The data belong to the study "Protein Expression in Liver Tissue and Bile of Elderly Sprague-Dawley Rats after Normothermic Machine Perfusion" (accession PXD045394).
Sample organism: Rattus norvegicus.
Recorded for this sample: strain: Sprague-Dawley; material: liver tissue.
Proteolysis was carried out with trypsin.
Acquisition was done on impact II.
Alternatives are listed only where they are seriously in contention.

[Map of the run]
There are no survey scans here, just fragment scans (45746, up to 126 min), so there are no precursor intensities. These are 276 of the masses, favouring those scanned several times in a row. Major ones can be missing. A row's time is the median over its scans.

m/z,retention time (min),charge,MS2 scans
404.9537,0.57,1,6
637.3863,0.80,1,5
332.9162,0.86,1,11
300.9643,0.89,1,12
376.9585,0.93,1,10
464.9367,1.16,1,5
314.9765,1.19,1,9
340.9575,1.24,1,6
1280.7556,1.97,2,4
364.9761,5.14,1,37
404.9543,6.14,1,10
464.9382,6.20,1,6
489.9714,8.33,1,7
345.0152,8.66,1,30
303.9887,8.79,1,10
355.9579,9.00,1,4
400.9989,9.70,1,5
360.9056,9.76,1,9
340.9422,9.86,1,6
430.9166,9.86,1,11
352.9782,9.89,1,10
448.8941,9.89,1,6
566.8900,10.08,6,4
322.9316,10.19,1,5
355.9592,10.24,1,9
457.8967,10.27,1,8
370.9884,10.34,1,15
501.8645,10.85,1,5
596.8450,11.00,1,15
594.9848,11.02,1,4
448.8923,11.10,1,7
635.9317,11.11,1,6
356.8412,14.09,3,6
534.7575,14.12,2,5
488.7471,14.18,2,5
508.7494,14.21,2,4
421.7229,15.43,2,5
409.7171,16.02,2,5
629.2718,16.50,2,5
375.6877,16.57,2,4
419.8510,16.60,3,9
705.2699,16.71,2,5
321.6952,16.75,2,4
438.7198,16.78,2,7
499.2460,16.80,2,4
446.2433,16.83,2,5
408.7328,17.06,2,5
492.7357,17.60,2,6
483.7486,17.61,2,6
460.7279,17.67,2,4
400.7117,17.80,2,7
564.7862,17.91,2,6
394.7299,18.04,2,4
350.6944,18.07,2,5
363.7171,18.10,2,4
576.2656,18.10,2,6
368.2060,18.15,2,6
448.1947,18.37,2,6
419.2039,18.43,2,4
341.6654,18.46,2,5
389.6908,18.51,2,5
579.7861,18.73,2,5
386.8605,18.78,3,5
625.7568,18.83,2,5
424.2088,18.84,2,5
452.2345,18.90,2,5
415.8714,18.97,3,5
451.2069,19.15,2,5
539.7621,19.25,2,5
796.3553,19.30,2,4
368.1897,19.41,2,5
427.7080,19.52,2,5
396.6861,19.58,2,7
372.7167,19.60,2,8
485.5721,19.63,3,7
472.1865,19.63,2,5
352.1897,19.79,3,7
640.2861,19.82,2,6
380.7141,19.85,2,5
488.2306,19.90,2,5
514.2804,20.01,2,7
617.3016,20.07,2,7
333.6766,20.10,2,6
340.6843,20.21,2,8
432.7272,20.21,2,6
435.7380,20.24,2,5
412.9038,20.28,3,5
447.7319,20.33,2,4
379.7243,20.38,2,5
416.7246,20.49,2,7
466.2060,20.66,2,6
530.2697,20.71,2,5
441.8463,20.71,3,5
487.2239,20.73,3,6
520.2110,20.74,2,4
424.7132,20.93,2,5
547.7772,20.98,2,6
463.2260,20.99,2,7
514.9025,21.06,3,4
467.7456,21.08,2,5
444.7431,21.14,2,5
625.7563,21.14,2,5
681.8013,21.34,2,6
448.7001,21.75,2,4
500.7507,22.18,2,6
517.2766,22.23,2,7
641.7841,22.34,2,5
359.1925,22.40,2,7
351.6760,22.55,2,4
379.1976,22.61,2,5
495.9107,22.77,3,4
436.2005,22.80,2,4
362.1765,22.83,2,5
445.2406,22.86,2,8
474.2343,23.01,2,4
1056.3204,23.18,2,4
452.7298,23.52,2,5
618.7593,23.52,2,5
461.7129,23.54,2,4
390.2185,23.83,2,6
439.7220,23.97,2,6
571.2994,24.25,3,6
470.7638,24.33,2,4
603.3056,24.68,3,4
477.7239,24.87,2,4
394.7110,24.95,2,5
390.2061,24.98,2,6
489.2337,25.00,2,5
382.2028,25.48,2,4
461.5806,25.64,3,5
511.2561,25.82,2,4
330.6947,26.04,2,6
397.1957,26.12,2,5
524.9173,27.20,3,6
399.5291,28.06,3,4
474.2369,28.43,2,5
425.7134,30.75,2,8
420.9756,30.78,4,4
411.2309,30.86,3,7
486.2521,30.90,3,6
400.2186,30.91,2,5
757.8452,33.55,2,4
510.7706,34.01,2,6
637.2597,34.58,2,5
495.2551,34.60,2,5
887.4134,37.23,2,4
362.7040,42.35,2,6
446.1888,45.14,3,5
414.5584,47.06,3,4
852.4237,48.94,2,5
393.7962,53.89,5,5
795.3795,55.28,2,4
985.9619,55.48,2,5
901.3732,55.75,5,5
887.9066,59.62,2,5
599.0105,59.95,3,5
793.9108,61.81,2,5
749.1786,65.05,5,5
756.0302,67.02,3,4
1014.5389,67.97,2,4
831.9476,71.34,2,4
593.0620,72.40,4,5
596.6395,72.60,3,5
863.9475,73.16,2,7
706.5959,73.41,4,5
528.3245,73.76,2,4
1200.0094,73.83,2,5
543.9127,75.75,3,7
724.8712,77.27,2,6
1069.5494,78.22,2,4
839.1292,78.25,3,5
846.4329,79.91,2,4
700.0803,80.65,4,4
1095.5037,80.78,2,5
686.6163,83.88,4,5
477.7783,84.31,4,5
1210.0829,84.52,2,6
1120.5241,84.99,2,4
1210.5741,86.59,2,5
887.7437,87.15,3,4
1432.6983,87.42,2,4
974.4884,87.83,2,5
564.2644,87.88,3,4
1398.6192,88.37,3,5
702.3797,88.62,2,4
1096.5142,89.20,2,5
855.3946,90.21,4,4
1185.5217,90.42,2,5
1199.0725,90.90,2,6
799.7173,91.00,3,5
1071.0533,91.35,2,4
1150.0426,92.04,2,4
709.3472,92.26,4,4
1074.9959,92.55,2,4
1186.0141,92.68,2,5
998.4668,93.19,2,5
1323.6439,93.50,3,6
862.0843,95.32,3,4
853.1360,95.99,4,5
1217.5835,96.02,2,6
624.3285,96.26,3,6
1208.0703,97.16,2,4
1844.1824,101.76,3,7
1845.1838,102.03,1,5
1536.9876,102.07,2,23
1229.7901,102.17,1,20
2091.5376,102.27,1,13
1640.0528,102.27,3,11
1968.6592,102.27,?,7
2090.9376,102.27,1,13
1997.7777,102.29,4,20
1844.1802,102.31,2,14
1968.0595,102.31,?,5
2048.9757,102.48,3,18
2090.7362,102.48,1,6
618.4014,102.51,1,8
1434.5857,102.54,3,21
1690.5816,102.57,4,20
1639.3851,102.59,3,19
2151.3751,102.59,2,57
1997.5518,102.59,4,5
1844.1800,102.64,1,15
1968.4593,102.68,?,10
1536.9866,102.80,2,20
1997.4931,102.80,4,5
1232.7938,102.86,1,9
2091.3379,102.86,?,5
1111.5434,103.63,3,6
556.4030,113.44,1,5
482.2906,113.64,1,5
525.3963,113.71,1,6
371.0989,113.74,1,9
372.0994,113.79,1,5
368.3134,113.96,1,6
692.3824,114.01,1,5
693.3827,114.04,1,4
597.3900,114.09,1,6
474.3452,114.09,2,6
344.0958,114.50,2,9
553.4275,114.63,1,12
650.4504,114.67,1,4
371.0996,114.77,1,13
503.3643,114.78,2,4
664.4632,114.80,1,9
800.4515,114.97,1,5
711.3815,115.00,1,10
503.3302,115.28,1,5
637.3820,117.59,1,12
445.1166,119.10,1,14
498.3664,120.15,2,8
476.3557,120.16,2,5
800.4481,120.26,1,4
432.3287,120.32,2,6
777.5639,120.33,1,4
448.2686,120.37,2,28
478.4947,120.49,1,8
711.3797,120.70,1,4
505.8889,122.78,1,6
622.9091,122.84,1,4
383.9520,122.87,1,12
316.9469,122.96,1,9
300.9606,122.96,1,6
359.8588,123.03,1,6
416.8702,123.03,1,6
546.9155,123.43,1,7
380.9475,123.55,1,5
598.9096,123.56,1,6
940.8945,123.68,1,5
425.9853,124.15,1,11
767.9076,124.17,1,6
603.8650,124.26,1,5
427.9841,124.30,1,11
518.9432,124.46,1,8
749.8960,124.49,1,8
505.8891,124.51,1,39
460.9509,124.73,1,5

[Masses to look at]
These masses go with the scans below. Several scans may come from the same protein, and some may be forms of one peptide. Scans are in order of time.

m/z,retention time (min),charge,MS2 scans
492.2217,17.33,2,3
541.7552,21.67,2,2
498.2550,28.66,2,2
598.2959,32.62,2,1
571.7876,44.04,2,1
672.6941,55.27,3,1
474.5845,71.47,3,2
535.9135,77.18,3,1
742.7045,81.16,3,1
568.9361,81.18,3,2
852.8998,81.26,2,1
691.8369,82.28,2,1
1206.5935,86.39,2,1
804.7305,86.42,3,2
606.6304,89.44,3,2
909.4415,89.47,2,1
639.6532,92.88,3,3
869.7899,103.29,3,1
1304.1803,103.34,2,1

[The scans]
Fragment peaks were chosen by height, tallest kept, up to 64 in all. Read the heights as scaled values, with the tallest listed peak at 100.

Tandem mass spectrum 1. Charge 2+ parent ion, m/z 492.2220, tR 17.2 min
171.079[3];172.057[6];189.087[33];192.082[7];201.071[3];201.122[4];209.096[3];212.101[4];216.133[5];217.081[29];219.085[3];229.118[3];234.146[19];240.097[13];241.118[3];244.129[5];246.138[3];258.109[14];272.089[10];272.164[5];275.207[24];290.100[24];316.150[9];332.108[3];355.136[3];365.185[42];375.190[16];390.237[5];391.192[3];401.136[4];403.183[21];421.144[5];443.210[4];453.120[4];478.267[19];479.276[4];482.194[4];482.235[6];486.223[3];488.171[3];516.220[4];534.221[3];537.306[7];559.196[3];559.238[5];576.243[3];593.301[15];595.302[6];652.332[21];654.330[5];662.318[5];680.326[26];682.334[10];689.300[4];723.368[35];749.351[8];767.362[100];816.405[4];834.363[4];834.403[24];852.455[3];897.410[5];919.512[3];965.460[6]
Leading candidate: SESSDIMSK
How sure: very strong
Also possible: none in contention
Source protein: Keratin, type II cytoskeletal 8 (Krt8, Q10758) (or a close relative)
Fragment assignments: a(2) at 189.09, internal DI-CO at 201.12, y(2)-H2O at 216.13, b(2) at 217.08, internal DI at 229.12, y(2) at 234.15, internal SSD-H2O at 272.09, internal SSD at 290.10, internal SDI at 316.15, y(3) at 365.19, internal SSDI at 403.18, y(4) at 478.27, b(5)-H2O at 488.17, y(5) at 593.30, y(6)-H2O at 662.32, y(6) at 680.33, y(7)-H2O at 749.35, y(7) at 767.36

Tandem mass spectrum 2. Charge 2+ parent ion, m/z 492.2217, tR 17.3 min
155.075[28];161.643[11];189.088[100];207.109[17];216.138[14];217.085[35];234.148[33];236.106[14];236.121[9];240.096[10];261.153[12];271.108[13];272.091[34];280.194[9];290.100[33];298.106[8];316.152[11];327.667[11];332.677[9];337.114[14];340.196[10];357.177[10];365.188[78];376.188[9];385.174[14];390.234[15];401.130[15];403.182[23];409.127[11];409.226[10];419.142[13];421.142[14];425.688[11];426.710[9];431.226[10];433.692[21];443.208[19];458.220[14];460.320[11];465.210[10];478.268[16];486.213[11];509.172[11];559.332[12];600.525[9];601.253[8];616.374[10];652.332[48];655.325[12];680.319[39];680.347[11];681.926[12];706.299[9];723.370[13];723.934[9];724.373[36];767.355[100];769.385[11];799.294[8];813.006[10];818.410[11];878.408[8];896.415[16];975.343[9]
Same precursor as scan 1 and at about the same time. Shared peaks include scan 1's b(2), y(2), y(3), y(4), y(6) and y(7).
Leading candidate: SESSDIMSK
How sure: very strong
Also possible: none in contention
Source protein: Keratin, type II cytoskeletal 8 (Krt8, Q10758) (or a close relative)
Fragment assignments: a(2) at 189.09, y(2)-H2O at 216.14, b(2) at 217.09, y(2) at 234.15, internal SSD-H2O at 272.09, internal SSD at 290.10, internal SDI at 316.15, y(3) at 365.19, internal SSDI at 403.18, internal ESSD at 419.14, y(4) at 478.27, b(6)-H2O at 601.25, y(6) at 680.32, y(7) at 767.36, y(8)-H2O at 878.41, y(8) at 896.42

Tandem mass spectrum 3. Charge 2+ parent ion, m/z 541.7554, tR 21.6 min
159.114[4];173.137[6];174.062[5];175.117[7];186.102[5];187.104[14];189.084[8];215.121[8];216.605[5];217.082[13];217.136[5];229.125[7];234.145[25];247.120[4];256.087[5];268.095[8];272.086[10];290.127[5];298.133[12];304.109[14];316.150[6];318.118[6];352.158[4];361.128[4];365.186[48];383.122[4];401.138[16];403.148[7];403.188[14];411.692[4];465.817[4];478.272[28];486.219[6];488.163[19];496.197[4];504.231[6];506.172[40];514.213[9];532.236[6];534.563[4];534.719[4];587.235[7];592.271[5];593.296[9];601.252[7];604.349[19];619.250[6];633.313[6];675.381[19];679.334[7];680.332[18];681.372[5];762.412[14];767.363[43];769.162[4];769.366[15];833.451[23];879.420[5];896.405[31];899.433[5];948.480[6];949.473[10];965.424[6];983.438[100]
Against scan 1, this peptide measures about 99.07 Da heavier. Shared peaks include scan 1's y(2), y(3), y(4), y(5), y(6) and y(7). Moved by the same mass: scan 1's b(2) to 316.15 (b(3) here).
Leading candidate: VSESSDIMSK
How sure: very strong
Also possible: none in contention
Source protein: Keratin, type II cytoskeletal 8 (Krt8, Q10758) (or a close relative)
Fragment assignments: a(2) at 159.11, b(2) at 187.10, internal SE at 217.08, y(2) at 234.15, b(3) at 316.15, y(3) at 365.19, b(4) at 403.19, y(4) at 478.27, b(6)-H2O at 587.24, y(5) at 593.30, y(6) at 680.33, y(7) at 767.36, y(8) at 896.41, y(9)-H2O at 965.42, y(9) at 983.44

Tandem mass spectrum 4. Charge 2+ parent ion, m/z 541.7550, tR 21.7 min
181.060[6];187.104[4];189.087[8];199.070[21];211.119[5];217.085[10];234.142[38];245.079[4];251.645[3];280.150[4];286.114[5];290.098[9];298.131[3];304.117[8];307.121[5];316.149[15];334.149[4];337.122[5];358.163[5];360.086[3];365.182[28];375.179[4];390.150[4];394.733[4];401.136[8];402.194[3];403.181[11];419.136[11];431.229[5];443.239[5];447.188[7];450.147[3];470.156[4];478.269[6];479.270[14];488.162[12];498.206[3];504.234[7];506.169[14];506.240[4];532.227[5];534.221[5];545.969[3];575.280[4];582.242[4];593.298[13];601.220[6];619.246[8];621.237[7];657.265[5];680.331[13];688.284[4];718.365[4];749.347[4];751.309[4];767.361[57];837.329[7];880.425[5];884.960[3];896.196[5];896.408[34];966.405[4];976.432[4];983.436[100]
The same precursor as scan 3 and at about the same time. Recurring here: scan 3's y(2), y(3), y(4), y(5), y(6), y(7), y(8) and y(9).
Leading candidate: VSESSDIMSK
How sure: very strong
Also possible: none in contention
Source protein: Keratin, type II cytoskeletal 8 (Krt8, Q10758) (or a close relative)
Fragment assignments: b(2) at 187.10, y(2) at 234.14, internal SSD at 290.10, b(3) at 316.15, y(3) at 365.18, y(7)-H2O²⁺ at 375.18, b(4) at 403.18, internal SDIM at 447.19, y(4) at 478.27, y(5)-H2O at 575.28, y(5) at 593.30, y(6) at 680.33, y(7)-H2O at 749.35, y(7) at 767.36, y(8) at 896.41, y(9)-NH3 at 966.41, y(9) at 983.44

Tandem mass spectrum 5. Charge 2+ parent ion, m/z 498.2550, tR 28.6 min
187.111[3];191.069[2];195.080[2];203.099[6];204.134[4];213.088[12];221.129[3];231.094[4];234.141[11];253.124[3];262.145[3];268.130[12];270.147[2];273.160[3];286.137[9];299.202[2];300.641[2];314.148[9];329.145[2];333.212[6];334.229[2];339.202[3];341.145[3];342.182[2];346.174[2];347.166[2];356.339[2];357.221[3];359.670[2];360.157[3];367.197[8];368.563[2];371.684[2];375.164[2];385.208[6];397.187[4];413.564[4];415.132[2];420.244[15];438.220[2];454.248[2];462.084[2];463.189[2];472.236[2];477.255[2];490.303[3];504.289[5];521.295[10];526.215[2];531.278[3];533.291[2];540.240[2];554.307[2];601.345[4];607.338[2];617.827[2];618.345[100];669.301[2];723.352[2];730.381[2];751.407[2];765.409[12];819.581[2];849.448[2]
Leading candidate: ETFPTSVSK
How sure: very strong
Also possible: none in contention
Source protein: UDP-glucuronosyltransferase 2B17 (Ugt2b17, P08542) (or a close relative)
Fragment assignments: a(2) at 203.10, b(2)-H2O at 213.09, b(2) at 231.09, y(2) at 234.14, internal PTS-H2O at 268.13, internal PTS at 286.14, y(3) at 333.21, internal TFP at 346.17, b(3)-H2O at 360.16, internal PTSV at 385.21, y(4) at 420.24, internal PTSVS at 472.24, y(5) at 521.30, y(6) at 618.35, y(7) at 765.41, y(8)-NH3 at 849.45

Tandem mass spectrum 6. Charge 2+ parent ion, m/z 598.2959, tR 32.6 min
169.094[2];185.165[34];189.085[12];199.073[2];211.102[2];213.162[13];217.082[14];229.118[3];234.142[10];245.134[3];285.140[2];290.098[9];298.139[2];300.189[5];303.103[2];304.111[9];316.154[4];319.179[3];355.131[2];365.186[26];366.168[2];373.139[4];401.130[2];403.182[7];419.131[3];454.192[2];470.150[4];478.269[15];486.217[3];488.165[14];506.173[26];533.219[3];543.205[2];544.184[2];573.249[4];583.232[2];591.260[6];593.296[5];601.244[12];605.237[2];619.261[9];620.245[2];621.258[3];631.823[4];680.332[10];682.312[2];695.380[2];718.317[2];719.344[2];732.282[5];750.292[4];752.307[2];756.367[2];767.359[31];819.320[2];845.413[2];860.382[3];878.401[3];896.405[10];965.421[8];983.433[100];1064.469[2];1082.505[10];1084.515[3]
Against scan 3, this peptide measures about 113.08 Da heavier. The peaks in common include scan 3's y(2), y(3), y(4), y(5), y(6), y(7), y(8) and y(9). Moved by the same mass: that scan's b(2) to 300.19 (b(3) here).
Leading candidate: LVSESSDIMSK
How sure: very strong
Also possible: none in contention
Source protein: Keratin, type II cytoskeletal 8 (Krt8, Q10758) (or a close relative)
Fragment assignments: a(2) at 185.17, internal SE-CO at 189.09, internal SE-H2O at 199.07, b(2) at 213.16, internal SE at 217.08, internal DI at 229.12, y(2) at 234.14, internal IM at 245.13, internal SSD at 290.10, b(3) at 300.19, internal SES at 304.11, y(3) at 365.19, internal VSES at 403.18, y(4) at 478.27, y(5) at 593.30, y(6) at 680.33, b(7) at 718.32, y(7) at 767.36, y(8)-H2O at 878.40, y(8) at 896.41, y(9)-H2O at 965.42, y(9) at 983.43, y(10) at 1082.51

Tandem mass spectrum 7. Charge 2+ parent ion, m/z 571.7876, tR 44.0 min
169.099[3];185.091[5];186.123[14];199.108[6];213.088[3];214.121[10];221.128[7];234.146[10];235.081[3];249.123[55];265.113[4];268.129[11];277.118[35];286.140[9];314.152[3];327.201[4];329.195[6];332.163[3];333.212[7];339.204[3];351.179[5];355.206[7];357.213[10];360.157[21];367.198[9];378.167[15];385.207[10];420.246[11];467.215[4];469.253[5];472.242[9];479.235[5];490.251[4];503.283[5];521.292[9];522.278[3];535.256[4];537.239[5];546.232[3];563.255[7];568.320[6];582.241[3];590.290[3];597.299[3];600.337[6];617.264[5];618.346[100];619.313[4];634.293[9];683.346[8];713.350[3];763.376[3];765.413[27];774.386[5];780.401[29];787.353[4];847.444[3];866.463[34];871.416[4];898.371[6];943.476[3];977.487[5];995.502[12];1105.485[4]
Relative to scan 5, the neutral mass is about 147.07 Da heavier. Shared peaks include scan 5's y(2), y(3), y(4), y(5), y(6) and y(7). Shifted by that mass: scan 5's b(2) to 378.17 (b(3) here).
Leading candidate: FETFPTSVSK
How sure: very strong
Also possible: none in contention
Source protein: UDP-glucuronosyltransferase 2B17 (Ugt2b17, P08542) (or a close relative)
Fragment assignments: internal PT at 199.11, y(2) at 234.15, a(2) at 249.12, internal PTS-H2O at 268.13, b(2) at 277.12, internal PTS at 286.14, y(3) at 333.21, b(3)-H2O at 360.16, b(3) at 378.17, internal PTSV at 385.21, y(4) at 420.25, internal PTSVS at 472.24, y(5)-H2O at 503.28, y(5) at 521.29, y(6)-H2O at 600.34, y(6) at 618.35, y(7) at 765.41, y(8) at 866.46, y(9)-H2O at 977.49, y(9) at 995.50

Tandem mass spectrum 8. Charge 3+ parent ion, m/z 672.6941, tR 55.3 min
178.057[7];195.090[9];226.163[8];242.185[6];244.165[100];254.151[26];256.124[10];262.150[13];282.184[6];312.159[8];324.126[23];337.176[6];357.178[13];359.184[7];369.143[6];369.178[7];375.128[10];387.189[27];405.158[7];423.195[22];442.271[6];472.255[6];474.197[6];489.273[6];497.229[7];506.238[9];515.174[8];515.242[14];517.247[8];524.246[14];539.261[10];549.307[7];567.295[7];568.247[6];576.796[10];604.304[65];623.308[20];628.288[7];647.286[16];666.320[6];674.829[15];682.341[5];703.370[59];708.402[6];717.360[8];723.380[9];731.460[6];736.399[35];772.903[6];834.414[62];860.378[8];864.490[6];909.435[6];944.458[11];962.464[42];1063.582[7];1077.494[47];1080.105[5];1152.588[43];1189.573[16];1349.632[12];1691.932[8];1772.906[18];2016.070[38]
Leading candidate: GHEVTVLKPSAYYVLDPK
How sure: very strong
Also possible: none in contention
Source protein: UDP-glucuronosyltransferase 2B17 (Ugt2b17, P08542) (or a close relative)
Fragment assignments: b(2) at 195.09, y(2) at 244.17, b(6)²⁺ at 312.16, b(3) at 324.13, y(3) at 359.18, b(4) at 423.20, b(5)-H2O at 506.24, b(5) at 524.25, y(10)²⁺ at 576.80, b(6) at 623.31, a(7) at 708.40, b(13)²⁺ at 723.38, b(7) at 736.40, b(14)²⁺ at 772.90, b(8) at 864.49, y(10) at 1152.59, b(16) at 1772.91, precursor at 2016.07

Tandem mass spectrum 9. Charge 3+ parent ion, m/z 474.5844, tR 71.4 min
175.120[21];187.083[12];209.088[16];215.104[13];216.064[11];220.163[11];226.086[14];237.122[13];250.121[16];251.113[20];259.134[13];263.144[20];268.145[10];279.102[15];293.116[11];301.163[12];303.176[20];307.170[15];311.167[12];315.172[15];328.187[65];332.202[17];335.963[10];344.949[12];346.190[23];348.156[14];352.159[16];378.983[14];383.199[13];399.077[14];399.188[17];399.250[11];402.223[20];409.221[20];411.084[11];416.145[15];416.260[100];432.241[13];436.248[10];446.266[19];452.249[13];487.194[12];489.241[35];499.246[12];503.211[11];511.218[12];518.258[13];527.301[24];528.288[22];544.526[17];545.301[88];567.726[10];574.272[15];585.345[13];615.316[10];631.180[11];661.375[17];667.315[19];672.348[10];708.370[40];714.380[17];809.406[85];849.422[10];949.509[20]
Leading candidate: LVDVWTYELQR
How sure: very strong
Also possible: none in contention
Source protein: UDP-glucuronosyltransferase 2B17 (Ugt2b17, P08542)
Fragment assignments: y(1) at 175.12, y(2) at 303.18, b(3) at 328.19, y(3) at 416.26, y(7)-H2O²⁺ at 489.24, y(4)-H2O at 527.30, y(4) at 545.30, y(5) at 708.37, b(6) at 714.38, y(6) at 809.41

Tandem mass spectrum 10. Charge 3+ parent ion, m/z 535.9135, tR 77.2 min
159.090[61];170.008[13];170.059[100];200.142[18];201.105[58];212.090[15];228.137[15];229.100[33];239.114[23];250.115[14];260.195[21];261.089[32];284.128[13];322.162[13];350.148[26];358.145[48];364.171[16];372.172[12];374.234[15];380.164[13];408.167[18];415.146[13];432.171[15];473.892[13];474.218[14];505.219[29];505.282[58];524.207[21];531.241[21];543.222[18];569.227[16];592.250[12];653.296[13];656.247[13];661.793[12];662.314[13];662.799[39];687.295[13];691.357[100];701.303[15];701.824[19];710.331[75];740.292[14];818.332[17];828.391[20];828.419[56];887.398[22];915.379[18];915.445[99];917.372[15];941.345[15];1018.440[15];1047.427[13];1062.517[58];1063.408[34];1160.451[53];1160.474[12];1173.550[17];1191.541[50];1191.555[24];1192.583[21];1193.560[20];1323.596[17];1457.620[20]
Leading candidate: WPMEFSHWMNIK
How sure: very strong
Also possible: none in contention
Source protein: UDP-glucuronosyltransferase 2B17 (Ugt2b17, P08542) (or a close relative)
Fragment assignments: imm W at 159.09, y(2) at 260.20, y(3) at 374.23, internal WMN at 432.17, y(4) at 505.28, internal HWMN at 569.23, y(10)-NH3²⁺ at 653.30, y(10)²⁺ at 661.79, y(5) at 691.36, y(11)-NH3²⁺ at 701.82, y(11)²⁺ at 710.33, y(6) at 828.42, b(7) at 915.38, y(7) at 915.45, y(8) at 1062.52, y(9)-H2O at 1173.55, y(9) at 1191.56

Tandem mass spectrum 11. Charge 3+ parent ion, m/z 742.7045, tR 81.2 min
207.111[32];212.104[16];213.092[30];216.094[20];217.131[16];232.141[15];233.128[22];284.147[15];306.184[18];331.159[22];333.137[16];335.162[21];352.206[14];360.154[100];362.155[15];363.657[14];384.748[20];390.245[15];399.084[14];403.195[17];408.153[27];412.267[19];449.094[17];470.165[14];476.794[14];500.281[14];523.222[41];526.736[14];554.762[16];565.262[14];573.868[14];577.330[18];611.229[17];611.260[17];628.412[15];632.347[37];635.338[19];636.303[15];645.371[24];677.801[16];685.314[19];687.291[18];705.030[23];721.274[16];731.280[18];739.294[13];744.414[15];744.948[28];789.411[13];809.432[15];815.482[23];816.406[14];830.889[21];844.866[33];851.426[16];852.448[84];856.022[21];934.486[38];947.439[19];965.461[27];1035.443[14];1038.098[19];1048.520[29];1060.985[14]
Leading candidate: DPFYSEILGRPTTLAETMGK
How sure: strong
Also possible: none in contention
Source protein: UDP-glucuronosyltransferase 2B17 (Ugt2b17, P08542)
Fragment assignments: b(3) at 360.15, b(4) at 523.22, y(5) at 565.26, y(6) at 636.30, b(6)-H2O at 721.27, b(6) at 739.29, y(14)²⁺ at 744.41, y(16)²⁺ at 852.45, b(8)-H2O at 947.44, b(8) at 965.46, y(10) at 1048.52

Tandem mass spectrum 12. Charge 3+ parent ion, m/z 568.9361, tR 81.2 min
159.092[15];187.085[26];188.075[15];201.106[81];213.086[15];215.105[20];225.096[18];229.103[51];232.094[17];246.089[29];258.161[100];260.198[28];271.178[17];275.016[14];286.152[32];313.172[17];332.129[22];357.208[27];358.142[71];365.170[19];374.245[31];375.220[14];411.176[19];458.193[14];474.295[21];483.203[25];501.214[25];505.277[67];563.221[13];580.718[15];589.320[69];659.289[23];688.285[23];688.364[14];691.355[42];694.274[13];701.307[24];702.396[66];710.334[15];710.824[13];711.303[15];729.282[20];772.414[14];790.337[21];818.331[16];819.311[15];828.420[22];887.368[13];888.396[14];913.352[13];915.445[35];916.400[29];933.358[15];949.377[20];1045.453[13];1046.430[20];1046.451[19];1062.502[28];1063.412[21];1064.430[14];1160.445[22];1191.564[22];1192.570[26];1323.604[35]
Compared with scan 10, this peptide measures about 99.07 Da heavier. Recurring here: that scan's y(2), y(4), y(5), y(6), y(7), y(8), y(9) and y(11)²⁺.
Leading candidate: VWPMEFSHWMNIK
How sure: very strong
Also possible: none in contention
Source protein: UDP-glucuronosyltransferase 2B17 (Ugt2b17, P08542) (or a close relative)
Fragment assignments: imm W at 159.09, a(2) at 258.16, y(2) at 260.20, b(2) at 286.15, y(3)-NH3 at 357.21, internal PME at 358.14, y(3) at 374.25, internal SHW at 411.18, y(4) at 505.28, y(5) at 691.36, y(11)²⁺ at 710.33, y(6) at 828.42, y(7) at 915.45, y(8) at 1062.50, y(9) at 1191.56, y(9) isotope at 1192.57

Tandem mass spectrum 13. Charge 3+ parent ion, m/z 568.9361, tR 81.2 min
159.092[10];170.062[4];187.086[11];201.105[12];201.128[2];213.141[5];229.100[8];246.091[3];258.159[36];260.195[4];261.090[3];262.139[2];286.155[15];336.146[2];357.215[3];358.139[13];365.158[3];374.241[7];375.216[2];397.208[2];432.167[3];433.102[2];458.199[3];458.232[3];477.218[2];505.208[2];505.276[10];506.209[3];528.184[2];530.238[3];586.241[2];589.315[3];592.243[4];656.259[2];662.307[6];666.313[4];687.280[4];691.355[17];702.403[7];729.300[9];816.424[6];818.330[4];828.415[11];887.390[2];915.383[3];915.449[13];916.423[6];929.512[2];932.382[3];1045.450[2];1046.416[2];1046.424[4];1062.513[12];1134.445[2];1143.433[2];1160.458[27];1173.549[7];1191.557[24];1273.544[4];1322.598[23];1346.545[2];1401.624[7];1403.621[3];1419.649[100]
The same precursor as scan 12 and at about the same time. Recurring here: scan 12's y(2), y(3), y(4), y(5), y(6), y(7), y(8) and y(9).
Leading candidate: VWPMEFSHWMNIK
How sure: very strong
Also possible: none in contention
Source protein: UDP-glucuronosyltransferase 2B17 (Ugt2b17, P08542) (or a close relative)
Fragment assignments: imm W at 159.09, internal PM-CO at 201.11, internal PM at 229.10, internal MN at 246.09, a(2) at 258.16, y(2) at 260.20, internal ME at 261.09, b(2) at 286.16, y(3)-NH3 at 357.22, internal PME at 358.14, y(3) at 374.24, internal WMN at 432.17, y(7)²⁺ at 458.23, internal PMEF at 505.21, y(4) at 505.28, internal PMEFS at 592.24, y(5) at 691.36, internal PMEFSH at 729.30, y(6) at 828.42, y(7) at 915.45, y(8) at 1062.51, y(9)-H2O at 1173.55, y(9) at 1191.56, y(10) at 1322.60, y(11)-H2O at 1401.62, y(11) at 1419.65

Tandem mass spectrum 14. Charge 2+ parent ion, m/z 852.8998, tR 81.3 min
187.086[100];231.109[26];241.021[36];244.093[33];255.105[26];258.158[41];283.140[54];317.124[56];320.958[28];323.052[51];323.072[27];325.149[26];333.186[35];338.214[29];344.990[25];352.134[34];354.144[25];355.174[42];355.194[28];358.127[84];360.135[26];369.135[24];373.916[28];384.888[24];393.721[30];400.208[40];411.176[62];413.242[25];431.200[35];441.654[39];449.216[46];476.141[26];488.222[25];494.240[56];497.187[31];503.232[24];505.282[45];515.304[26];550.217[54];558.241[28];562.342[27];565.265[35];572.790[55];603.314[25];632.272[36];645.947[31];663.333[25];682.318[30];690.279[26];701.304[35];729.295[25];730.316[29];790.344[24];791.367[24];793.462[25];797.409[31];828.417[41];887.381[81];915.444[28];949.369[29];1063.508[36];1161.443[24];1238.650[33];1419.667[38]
Leading candidate: VWPMEFSHWMNIK
How sure: very weak
Also possible: none in contention
Source protein: UDP-glucuronosyltransferase 2B17 (Ugt2b17, P08542) (or a close relative), if the peptide is right
Fragment assignments: a(2) at 258.16, y(7)-H2O²⁺ at 449.22, y(4) at 505.28, b(6) at 790.34, y(6) at 828.42, y(7) at 915.44, y(11) at 1419.67

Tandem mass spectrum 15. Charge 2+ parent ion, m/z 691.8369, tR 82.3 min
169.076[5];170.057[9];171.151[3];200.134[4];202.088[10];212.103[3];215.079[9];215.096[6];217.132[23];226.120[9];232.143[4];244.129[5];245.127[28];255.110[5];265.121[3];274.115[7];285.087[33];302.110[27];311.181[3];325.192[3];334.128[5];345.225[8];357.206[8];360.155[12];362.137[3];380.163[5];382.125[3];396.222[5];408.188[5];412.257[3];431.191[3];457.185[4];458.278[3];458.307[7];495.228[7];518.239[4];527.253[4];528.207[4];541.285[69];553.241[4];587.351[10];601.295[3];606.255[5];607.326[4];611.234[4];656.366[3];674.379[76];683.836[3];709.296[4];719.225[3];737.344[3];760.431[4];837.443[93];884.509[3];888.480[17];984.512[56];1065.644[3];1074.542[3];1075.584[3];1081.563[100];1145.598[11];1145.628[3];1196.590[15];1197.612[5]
Leading candidate: WDPFYSEILGR
How sure: very strong
Also possible: none in contention
Source protein: UDP-glucuronosyltransferase 2B17 (Ugt2b17, P08542)
Fragment assignments: internal PF-CO at 217.13, y(2) at 232.14, internal PF at 245.13, a(2) at 274.12, b(2) at 302.11, y(3) at 345.23, internal DPF at 360.16, internal PFY at 408.19, y(4) at 458.31, y(9)²⁺ at 541.29, y(5) at 587.35, y(6)-H2O at 656.37, y(6) at 674.38, b(5) at 709.30, internal PFYSEI at 737.34, y(7) at 837.44, y(8) at 984.51, y(9) at 1081.56, y(10) at 1196.59

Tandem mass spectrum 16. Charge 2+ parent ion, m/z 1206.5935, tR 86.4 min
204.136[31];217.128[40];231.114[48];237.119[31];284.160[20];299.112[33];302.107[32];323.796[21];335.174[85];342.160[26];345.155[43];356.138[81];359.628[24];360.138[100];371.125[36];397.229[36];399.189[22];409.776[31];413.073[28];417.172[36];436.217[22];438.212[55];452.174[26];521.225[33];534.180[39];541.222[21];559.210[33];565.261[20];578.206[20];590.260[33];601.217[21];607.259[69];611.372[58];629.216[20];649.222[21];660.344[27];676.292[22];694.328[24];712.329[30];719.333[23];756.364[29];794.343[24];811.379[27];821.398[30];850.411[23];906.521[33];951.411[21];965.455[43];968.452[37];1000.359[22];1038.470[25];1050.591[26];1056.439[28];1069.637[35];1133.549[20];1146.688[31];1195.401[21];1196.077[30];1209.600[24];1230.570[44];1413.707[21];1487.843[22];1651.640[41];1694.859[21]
Leading candidate: WDPFYSEILGRPTTLAETMGK
How sure: strong
Also possible: none in contention
Source protein: UDP-glucuronosyltransferase 2B17 (Ugt2b17, P08542)
Fragment assignments: y(2) at 204.14, y(3) at 335.17, y(4) at 436.22, y(5) at 565.26, b(8) at 1038.47, b(20)²⁺ at 1133.55, y(14) at 1487.84

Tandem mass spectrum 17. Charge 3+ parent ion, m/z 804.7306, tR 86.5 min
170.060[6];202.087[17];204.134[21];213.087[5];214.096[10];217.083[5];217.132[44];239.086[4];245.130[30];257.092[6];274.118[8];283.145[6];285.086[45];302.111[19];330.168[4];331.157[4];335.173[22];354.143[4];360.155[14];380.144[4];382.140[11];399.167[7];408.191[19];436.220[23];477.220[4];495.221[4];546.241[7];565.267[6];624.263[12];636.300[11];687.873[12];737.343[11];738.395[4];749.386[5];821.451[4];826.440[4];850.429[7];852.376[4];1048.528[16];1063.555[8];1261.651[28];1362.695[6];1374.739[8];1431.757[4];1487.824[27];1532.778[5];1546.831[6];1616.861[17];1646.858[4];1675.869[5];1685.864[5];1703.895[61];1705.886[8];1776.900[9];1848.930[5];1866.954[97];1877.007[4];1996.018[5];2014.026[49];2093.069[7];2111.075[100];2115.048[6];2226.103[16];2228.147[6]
The same neutral mass as scan 16, in a different charge state and at about the same time. Shared peaks include scan 16's y(2), y(3), y(4), y(5) and y(14).
Leading candidate: WDPFYSEILGRPTTLAETMGK
How sure: very strong
Also possible: none in contention
Source protein: UDP-glucuronosyltransferase 2B17 (Ugt2b17, P08542)
Fragment assignments: y(2) at 204.13, internal DP at 213.09, internal SE at 217.08, internal PF-CO at 217.13, internal PF at 245.13, a(2) at 274.12, b(2) at 302.11, internal SEI at 330.17, y(3) at 335.17, internal DPF at 360.16, internal YSE at 380.14, b(3) at 399.17, internal PFY at 408.19, y(4) at 436.22, internal PFYS at 495.22, y(5) at 565.27, internal PFYSE at 624.26, y(6) at 636.30, y(13)²⁺ at 687.87, internal PFYSEI at 737.34, y(7) at 749.39, y(8) at 850.43, y(10) at 1048.53, y(12) at 1261.65, y(13) at 1374.74, y(14) at 1487.82, y(15) at 1616.86, y(16)-H2O at 1685.86, y(16) at 1703.90, b(15) at 1776.90, y(17)-H2O at 1848.93, y(17) at 1866.95, y(18)-H2O at 1996.02, y(18) at 2014.03, y(19)-H2O at 2093.07, y(19) at 2111.08, y(20) at 2226.10

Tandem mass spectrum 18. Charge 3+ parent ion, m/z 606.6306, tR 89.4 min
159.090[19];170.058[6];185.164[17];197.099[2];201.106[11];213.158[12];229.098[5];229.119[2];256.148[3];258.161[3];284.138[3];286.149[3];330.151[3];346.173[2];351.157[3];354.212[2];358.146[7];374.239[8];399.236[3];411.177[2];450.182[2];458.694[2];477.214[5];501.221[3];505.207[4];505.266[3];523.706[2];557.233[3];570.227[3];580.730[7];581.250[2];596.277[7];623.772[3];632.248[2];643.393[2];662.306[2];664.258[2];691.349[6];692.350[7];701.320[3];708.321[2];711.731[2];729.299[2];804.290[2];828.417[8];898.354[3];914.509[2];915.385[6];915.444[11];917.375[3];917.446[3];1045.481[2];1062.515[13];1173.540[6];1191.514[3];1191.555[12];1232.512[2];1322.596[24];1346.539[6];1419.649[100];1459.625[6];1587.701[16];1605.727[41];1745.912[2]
Relative to scan 12, this peptide measures about 113.08 Da heavier. Recurring here: scan 12's y(3), y(5), y(6), y(7), y(8) and y(9). Shifted by that mass: scan 12's b(2) to 399.24 (b(3) here).
Leading candidate: LVWPMEFSHWMNIK
How sure: very strong
Also possible: none in contention
Source protein: UDP-glucuronosyltransferase 2B17 (Ugt2b17, P08542) (or a close relative)
Fragment assignments: imm W at 159.09, a(2) at 185.16, internal PM-CO at 201.11, b(2) at 213.16, internal PM at 229.10, internal WP at 284.14, y(3) at 374.24, b(3) at 399.24, internal SHW at 411.18, internal PMEF at 505.21, y(9)²⁺ at 596.28, y(5) at 691.35, y(11)-H2O²⁺ at 701.32, internal PMEFSH at 729.30, y(6) at 828.42, y(7) at 915.44, y(8)-NH3 at 1045.48, y(8) at 1062.52, y(9)-H2O at 1173.54, y(9) at 1191.56, y(10) at 1322.60, y(11) at 1419.65, y(12)-H2O at 1587.70, y(12) at 1605.73

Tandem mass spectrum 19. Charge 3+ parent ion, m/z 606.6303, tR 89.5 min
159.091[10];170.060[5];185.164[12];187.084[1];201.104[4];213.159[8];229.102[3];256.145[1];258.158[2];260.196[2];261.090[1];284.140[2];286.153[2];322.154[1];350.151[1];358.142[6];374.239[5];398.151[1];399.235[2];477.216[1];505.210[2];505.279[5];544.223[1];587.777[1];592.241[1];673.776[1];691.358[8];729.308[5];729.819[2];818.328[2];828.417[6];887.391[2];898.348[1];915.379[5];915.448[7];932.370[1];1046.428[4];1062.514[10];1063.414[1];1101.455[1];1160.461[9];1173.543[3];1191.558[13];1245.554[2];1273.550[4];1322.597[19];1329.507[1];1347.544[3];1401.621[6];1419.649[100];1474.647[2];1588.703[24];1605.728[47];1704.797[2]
Same precursor as scan 18 and at about the same time. The peaks in common include scan 18's y(5), y(6), y(7), y(8), y(9), y(10), y(11) and y(12).
Leading candidate: LVWPMEFSHWMNIK
How sure: very strong
Also possible: none in contention
Source protein: UDP-glucuronosyltransferase 2B17 (Ugt2b17, P08542) (or a close relative)
Fragment assignments: imm W at 159.09, a(2) at 185.16, internal PM-CO at 201.10, b(2) at 213.16, internal PM at 229.10, internal WP-CO at 256.15, internal VW-CO at 258.16, y(2) at 260.20, internal ME at 261.09, internal WP at 284.14, internal VW at 286.15, internal PME at 358.14, y(3) at 374.24, b(3) at 399.24, internal PMEF at 505.21, y(4) at 505.28, internal WPME at 544.22, internal PMEFS at 592.24, y(5) at 691.36, y(6) at 828.42, y(7) at 915.45, y(8) at 1062.51, y(9)-H2O at 1173.54, y(9) at 1191.56, y(10) at 1322.60, y(11) at 1419.65, y(12)-NH3 at 1588.70, y(12) at 1605.73, y(13) at 1704.80

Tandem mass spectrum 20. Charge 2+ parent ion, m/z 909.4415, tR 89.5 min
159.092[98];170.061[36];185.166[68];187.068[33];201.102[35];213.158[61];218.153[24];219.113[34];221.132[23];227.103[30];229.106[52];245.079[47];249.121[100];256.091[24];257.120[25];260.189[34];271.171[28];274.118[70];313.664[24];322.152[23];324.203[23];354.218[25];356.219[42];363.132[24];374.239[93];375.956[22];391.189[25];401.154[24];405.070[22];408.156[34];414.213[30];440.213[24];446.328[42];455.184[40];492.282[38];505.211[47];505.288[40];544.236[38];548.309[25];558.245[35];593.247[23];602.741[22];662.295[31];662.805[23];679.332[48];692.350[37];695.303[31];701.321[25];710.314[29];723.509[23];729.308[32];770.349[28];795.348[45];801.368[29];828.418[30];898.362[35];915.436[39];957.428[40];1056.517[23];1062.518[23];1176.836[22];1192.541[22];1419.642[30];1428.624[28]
Same neutral mass as scan 19, in a different charge state and at about the same time. Shared peaks include scan 19's b(2), y(3), y(4), y(6), y(7), y(8) and y(11).
Leading candidate: LVWPMEFSHWMNIK
How sure: very strong
Also possible: none in contention
Source protein: UDP-glucuronosyltransferase 2B17 (Ugt2b17, P08542) (or a close relative)
Fragment assignments: imm W at 159.09, a(2) at 185.17, b(2) at 213.16, y(3) at 374.24, internal MEF at 408.16, internal HWM at 455.18, internal PMEF at 505.21, y(4) at 505.29, internal FSHW at 558.25, y(11)-H2O²⁺ at 701.32, y(6) at 828.42, y(7) at 915.44, y(8) at 1062.52, y(11) at 1419.64

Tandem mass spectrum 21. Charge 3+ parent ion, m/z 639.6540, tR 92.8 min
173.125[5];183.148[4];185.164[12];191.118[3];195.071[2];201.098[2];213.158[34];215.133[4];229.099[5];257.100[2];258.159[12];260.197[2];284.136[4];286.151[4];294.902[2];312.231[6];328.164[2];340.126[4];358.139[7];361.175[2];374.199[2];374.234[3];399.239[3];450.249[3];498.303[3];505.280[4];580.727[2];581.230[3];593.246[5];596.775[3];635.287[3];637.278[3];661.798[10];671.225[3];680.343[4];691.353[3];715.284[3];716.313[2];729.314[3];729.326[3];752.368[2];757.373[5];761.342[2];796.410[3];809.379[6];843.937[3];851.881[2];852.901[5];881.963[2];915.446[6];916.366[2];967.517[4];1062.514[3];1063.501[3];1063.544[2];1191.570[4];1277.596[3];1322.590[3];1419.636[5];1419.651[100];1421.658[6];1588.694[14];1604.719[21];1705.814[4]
Relative to scan 18, this peptide measures about 99.07 Da heavier. Recurring here: that scan's y(3), y(5), y(7), y(8), y(9), y(10) and y(11). Shifted by that mass: that scan's b(2) to 312.23 (b(3) here), b(3) to 498.30 (b(4) here).
Leading candidate: VLVWPMEFSHWMNIK
How sure: very strong
Also possible: none in contention
Source protein: UDP-glucuronosyltransferase 2B17 (Ugt2b17, P08542) (or a close relative)
Fragment assignments: a(2) at 185.16, b(2) at 213.16, internal PM at 229.10, y(2) at 260.20, internal WP at 284.14, b(3) at 312.23, internal PME at 358.14, y(3) at 374.23, internal LVW at 399.24, b(4) at 498.30, y(4) at 505.28, y(10)²⁺ at 661.80, y(5) at 691.35, y(13)²⁺ at 852.90, y(7) at 915.45, y(8) at 1062.51, y(9) at 1191.57, y(10) at 1322.59, y(11) at 1419.65, y(12)-NH3 at 1588.69

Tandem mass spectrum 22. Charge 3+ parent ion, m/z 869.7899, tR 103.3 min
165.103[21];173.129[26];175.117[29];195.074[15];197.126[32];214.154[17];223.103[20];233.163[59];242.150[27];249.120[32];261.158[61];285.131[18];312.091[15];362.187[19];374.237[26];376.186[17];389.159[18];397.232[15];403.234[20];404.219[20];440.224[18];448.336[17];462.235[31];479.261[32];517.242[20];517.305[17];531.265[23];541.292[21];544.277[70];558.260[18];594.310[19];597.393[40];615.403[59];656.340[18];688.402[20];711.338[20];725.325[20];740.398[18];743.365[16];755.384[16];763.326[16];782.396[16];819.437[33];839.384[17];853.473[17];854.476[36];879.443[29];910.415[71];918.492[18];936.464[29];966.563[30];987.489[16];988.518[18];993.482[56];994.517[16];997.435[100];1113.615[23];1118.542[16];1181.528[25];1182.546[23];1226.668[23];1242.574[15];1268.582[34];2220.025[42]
Leading candidate: FILPPSYVPVILSGMGGPMTFIDR
How sure: strong
Also possible: none in contention
Source protein: UDP-glucuronosyltransferase 2B17 (Ugt2b17, P08542)
Fragment assignments: y(1) at 175.12, a(2) at 233.16, b(2) at 261.16, b(3) at 374.24, internal FID at 376.19, y(3) at 403.23, y(7)²⁺ at 440.22, internal PPSYV at 544.28, y(6) at 782.40, y(7) at 879.44, y(8) at 936.46, y(9) at 993.48, b(10) at 1113.62, y(11) at 1181.53, y(12) at 1268.58

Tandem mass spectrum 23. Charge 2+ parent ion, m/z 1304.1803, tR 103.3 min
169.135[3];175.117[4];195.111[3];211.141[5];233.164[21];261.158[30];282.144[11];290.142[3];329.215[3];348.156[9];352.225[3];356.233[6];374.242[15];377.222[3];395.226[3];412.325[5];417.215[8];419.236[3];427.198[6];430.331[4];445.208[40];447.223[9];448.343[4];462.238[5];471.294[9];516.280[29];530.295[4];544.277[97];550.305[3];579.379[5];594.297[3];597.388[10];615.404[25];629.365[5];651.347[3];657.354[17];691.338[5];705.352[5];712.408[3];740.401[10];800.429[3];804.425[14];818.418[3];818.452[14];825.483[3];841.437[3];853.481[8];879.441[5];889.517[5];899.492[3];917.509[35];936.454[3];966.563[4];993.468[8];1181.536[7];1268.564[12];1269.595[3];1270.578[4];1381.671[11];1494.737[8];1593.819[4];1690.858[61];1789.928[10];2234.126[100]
Same neutral mass as scan 22, in a different charge state and at about the same time. Shared peaks include that scan's b(2), b(3), y(1), y(7), y(8), y(9), y(11) and y(12).
Leading candidate: FILPPSYVPVILSGMGGPMTFIDR
How sure: very strong
Also possible: none in contention
Source protein: UDP-glucuronosyltransferase 2B17 (Ugt2b17, P08542)
Fragment assignments: y(1) at 175.12, internal PP at 195.11, internal LP at 211.14, a(2) at 233.16, b(2) at 261.16, internal PPS at 282.14, y(2) at 290.14, internal PSY at 348.16, b(3)-H2O at 356.23, b(3) at 374.24, internal LPPS at 395.23, internal PPSY at 445.21, internal PSYV at 447.22, b(4) at 471.29, internal PPSYV at 544.28, y(4) at 550.31, y(5) at 651.35, y(13)²⁺ at 691.34, b(7)-H2O at 800.43, b(7) at 818.45, y(7) at 879.44, a(8) at 889.52, b(8)-H2O at 899.49, b(8) at 917.51, y(8) at 936.45, y(9) at 993.47, y(11) at 1181.54, y(12) at 1268.56, y(13) at 1381.67, y(14) at 1494.74, y(15) at 1593.82, y(16) at 1690.86, y(17) at 1789.93, y(21) at 2234.13

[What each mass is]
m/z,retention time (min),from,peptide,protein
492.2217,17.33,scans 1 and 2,SESSDIMSK,Krt8 (or a close relative)
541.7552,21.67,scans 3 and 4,VSESSDIMSK,Krt8 (or a close relative)
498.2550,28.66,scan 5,ETFPTSVSK,Ugt2b17 (or a close relative)
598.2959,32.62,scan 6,LVSESSDIMSK,Krt8 (or a close relative)
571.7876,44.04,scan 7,FETFPTSVSK,Ugt2b17 (or a close relative)
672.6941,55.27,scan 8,GHEVTVLKPSAYYVLDPK,Ugt2b17 (or a close relative)
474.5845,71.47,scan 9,LVDVWTYELQR,Ugt2b17
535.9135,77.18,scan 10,WPMEFSHWMNIK,Ugt2b17 (or a close relative)
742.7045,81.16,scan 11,DPFYSEILGRPTTLAETMGK,Ugt2b17
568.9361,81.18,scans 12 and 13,VWPMEFSHWMNIK,Ugt2b17 (or a close relative)
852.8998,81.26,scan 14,VWPMEFSHWMNIK (only a guess),"Ugt2b17 (or a close relative), if the peptide is right"
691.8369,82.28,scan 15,WDPFYSEILGR,Ugt2b17
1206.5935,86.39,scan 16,WDPFYSEILGRPTTLAETMGK,Ugt2b17
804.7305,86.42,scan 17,WDPFYSEILGRPTTLAETMGK,Ugt2b17
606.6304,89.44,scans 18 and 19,LVWPMEFSHWMNIK,Ugt2b17 (or a close relative)
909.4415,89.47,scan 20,LVWPMEFSHWMNIK,Ugt2b17 (or a close relative)
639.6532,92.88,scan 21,VLVWPMEFSHWMNIK,Ugt2b17 (or a close relative)
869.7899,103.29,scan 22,FILPPSYVPVILSGMGGPMTFIDR,Ugt2b17
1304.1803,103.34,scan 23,FILPPSYVPVILSGMGGPMTFIDR,Ugt2b17

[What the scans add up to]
- Scans 1, 2, 3, 4 and 6: 3 peptides of Keratin, type II cytoskeletal 8 (Krt8, Q10758). These scans cover residues 473-483 of its 483 residues.
- Scans 5, 7, 8, 9, 10, 11, 12, 13, 15, 16, 17, 18, 19, 20, 21, 22 and 23: 12 peptides of UDP-glucuronosyltransferase 2B17 (Ugt2b17, P08542). These scans cover residues 26-40, 50-67, 74-83, 93-103, 188-211 and 233-253 of its 530 residues. 7 of the peptides could also come from a close relative. Scan 14 may belong here too.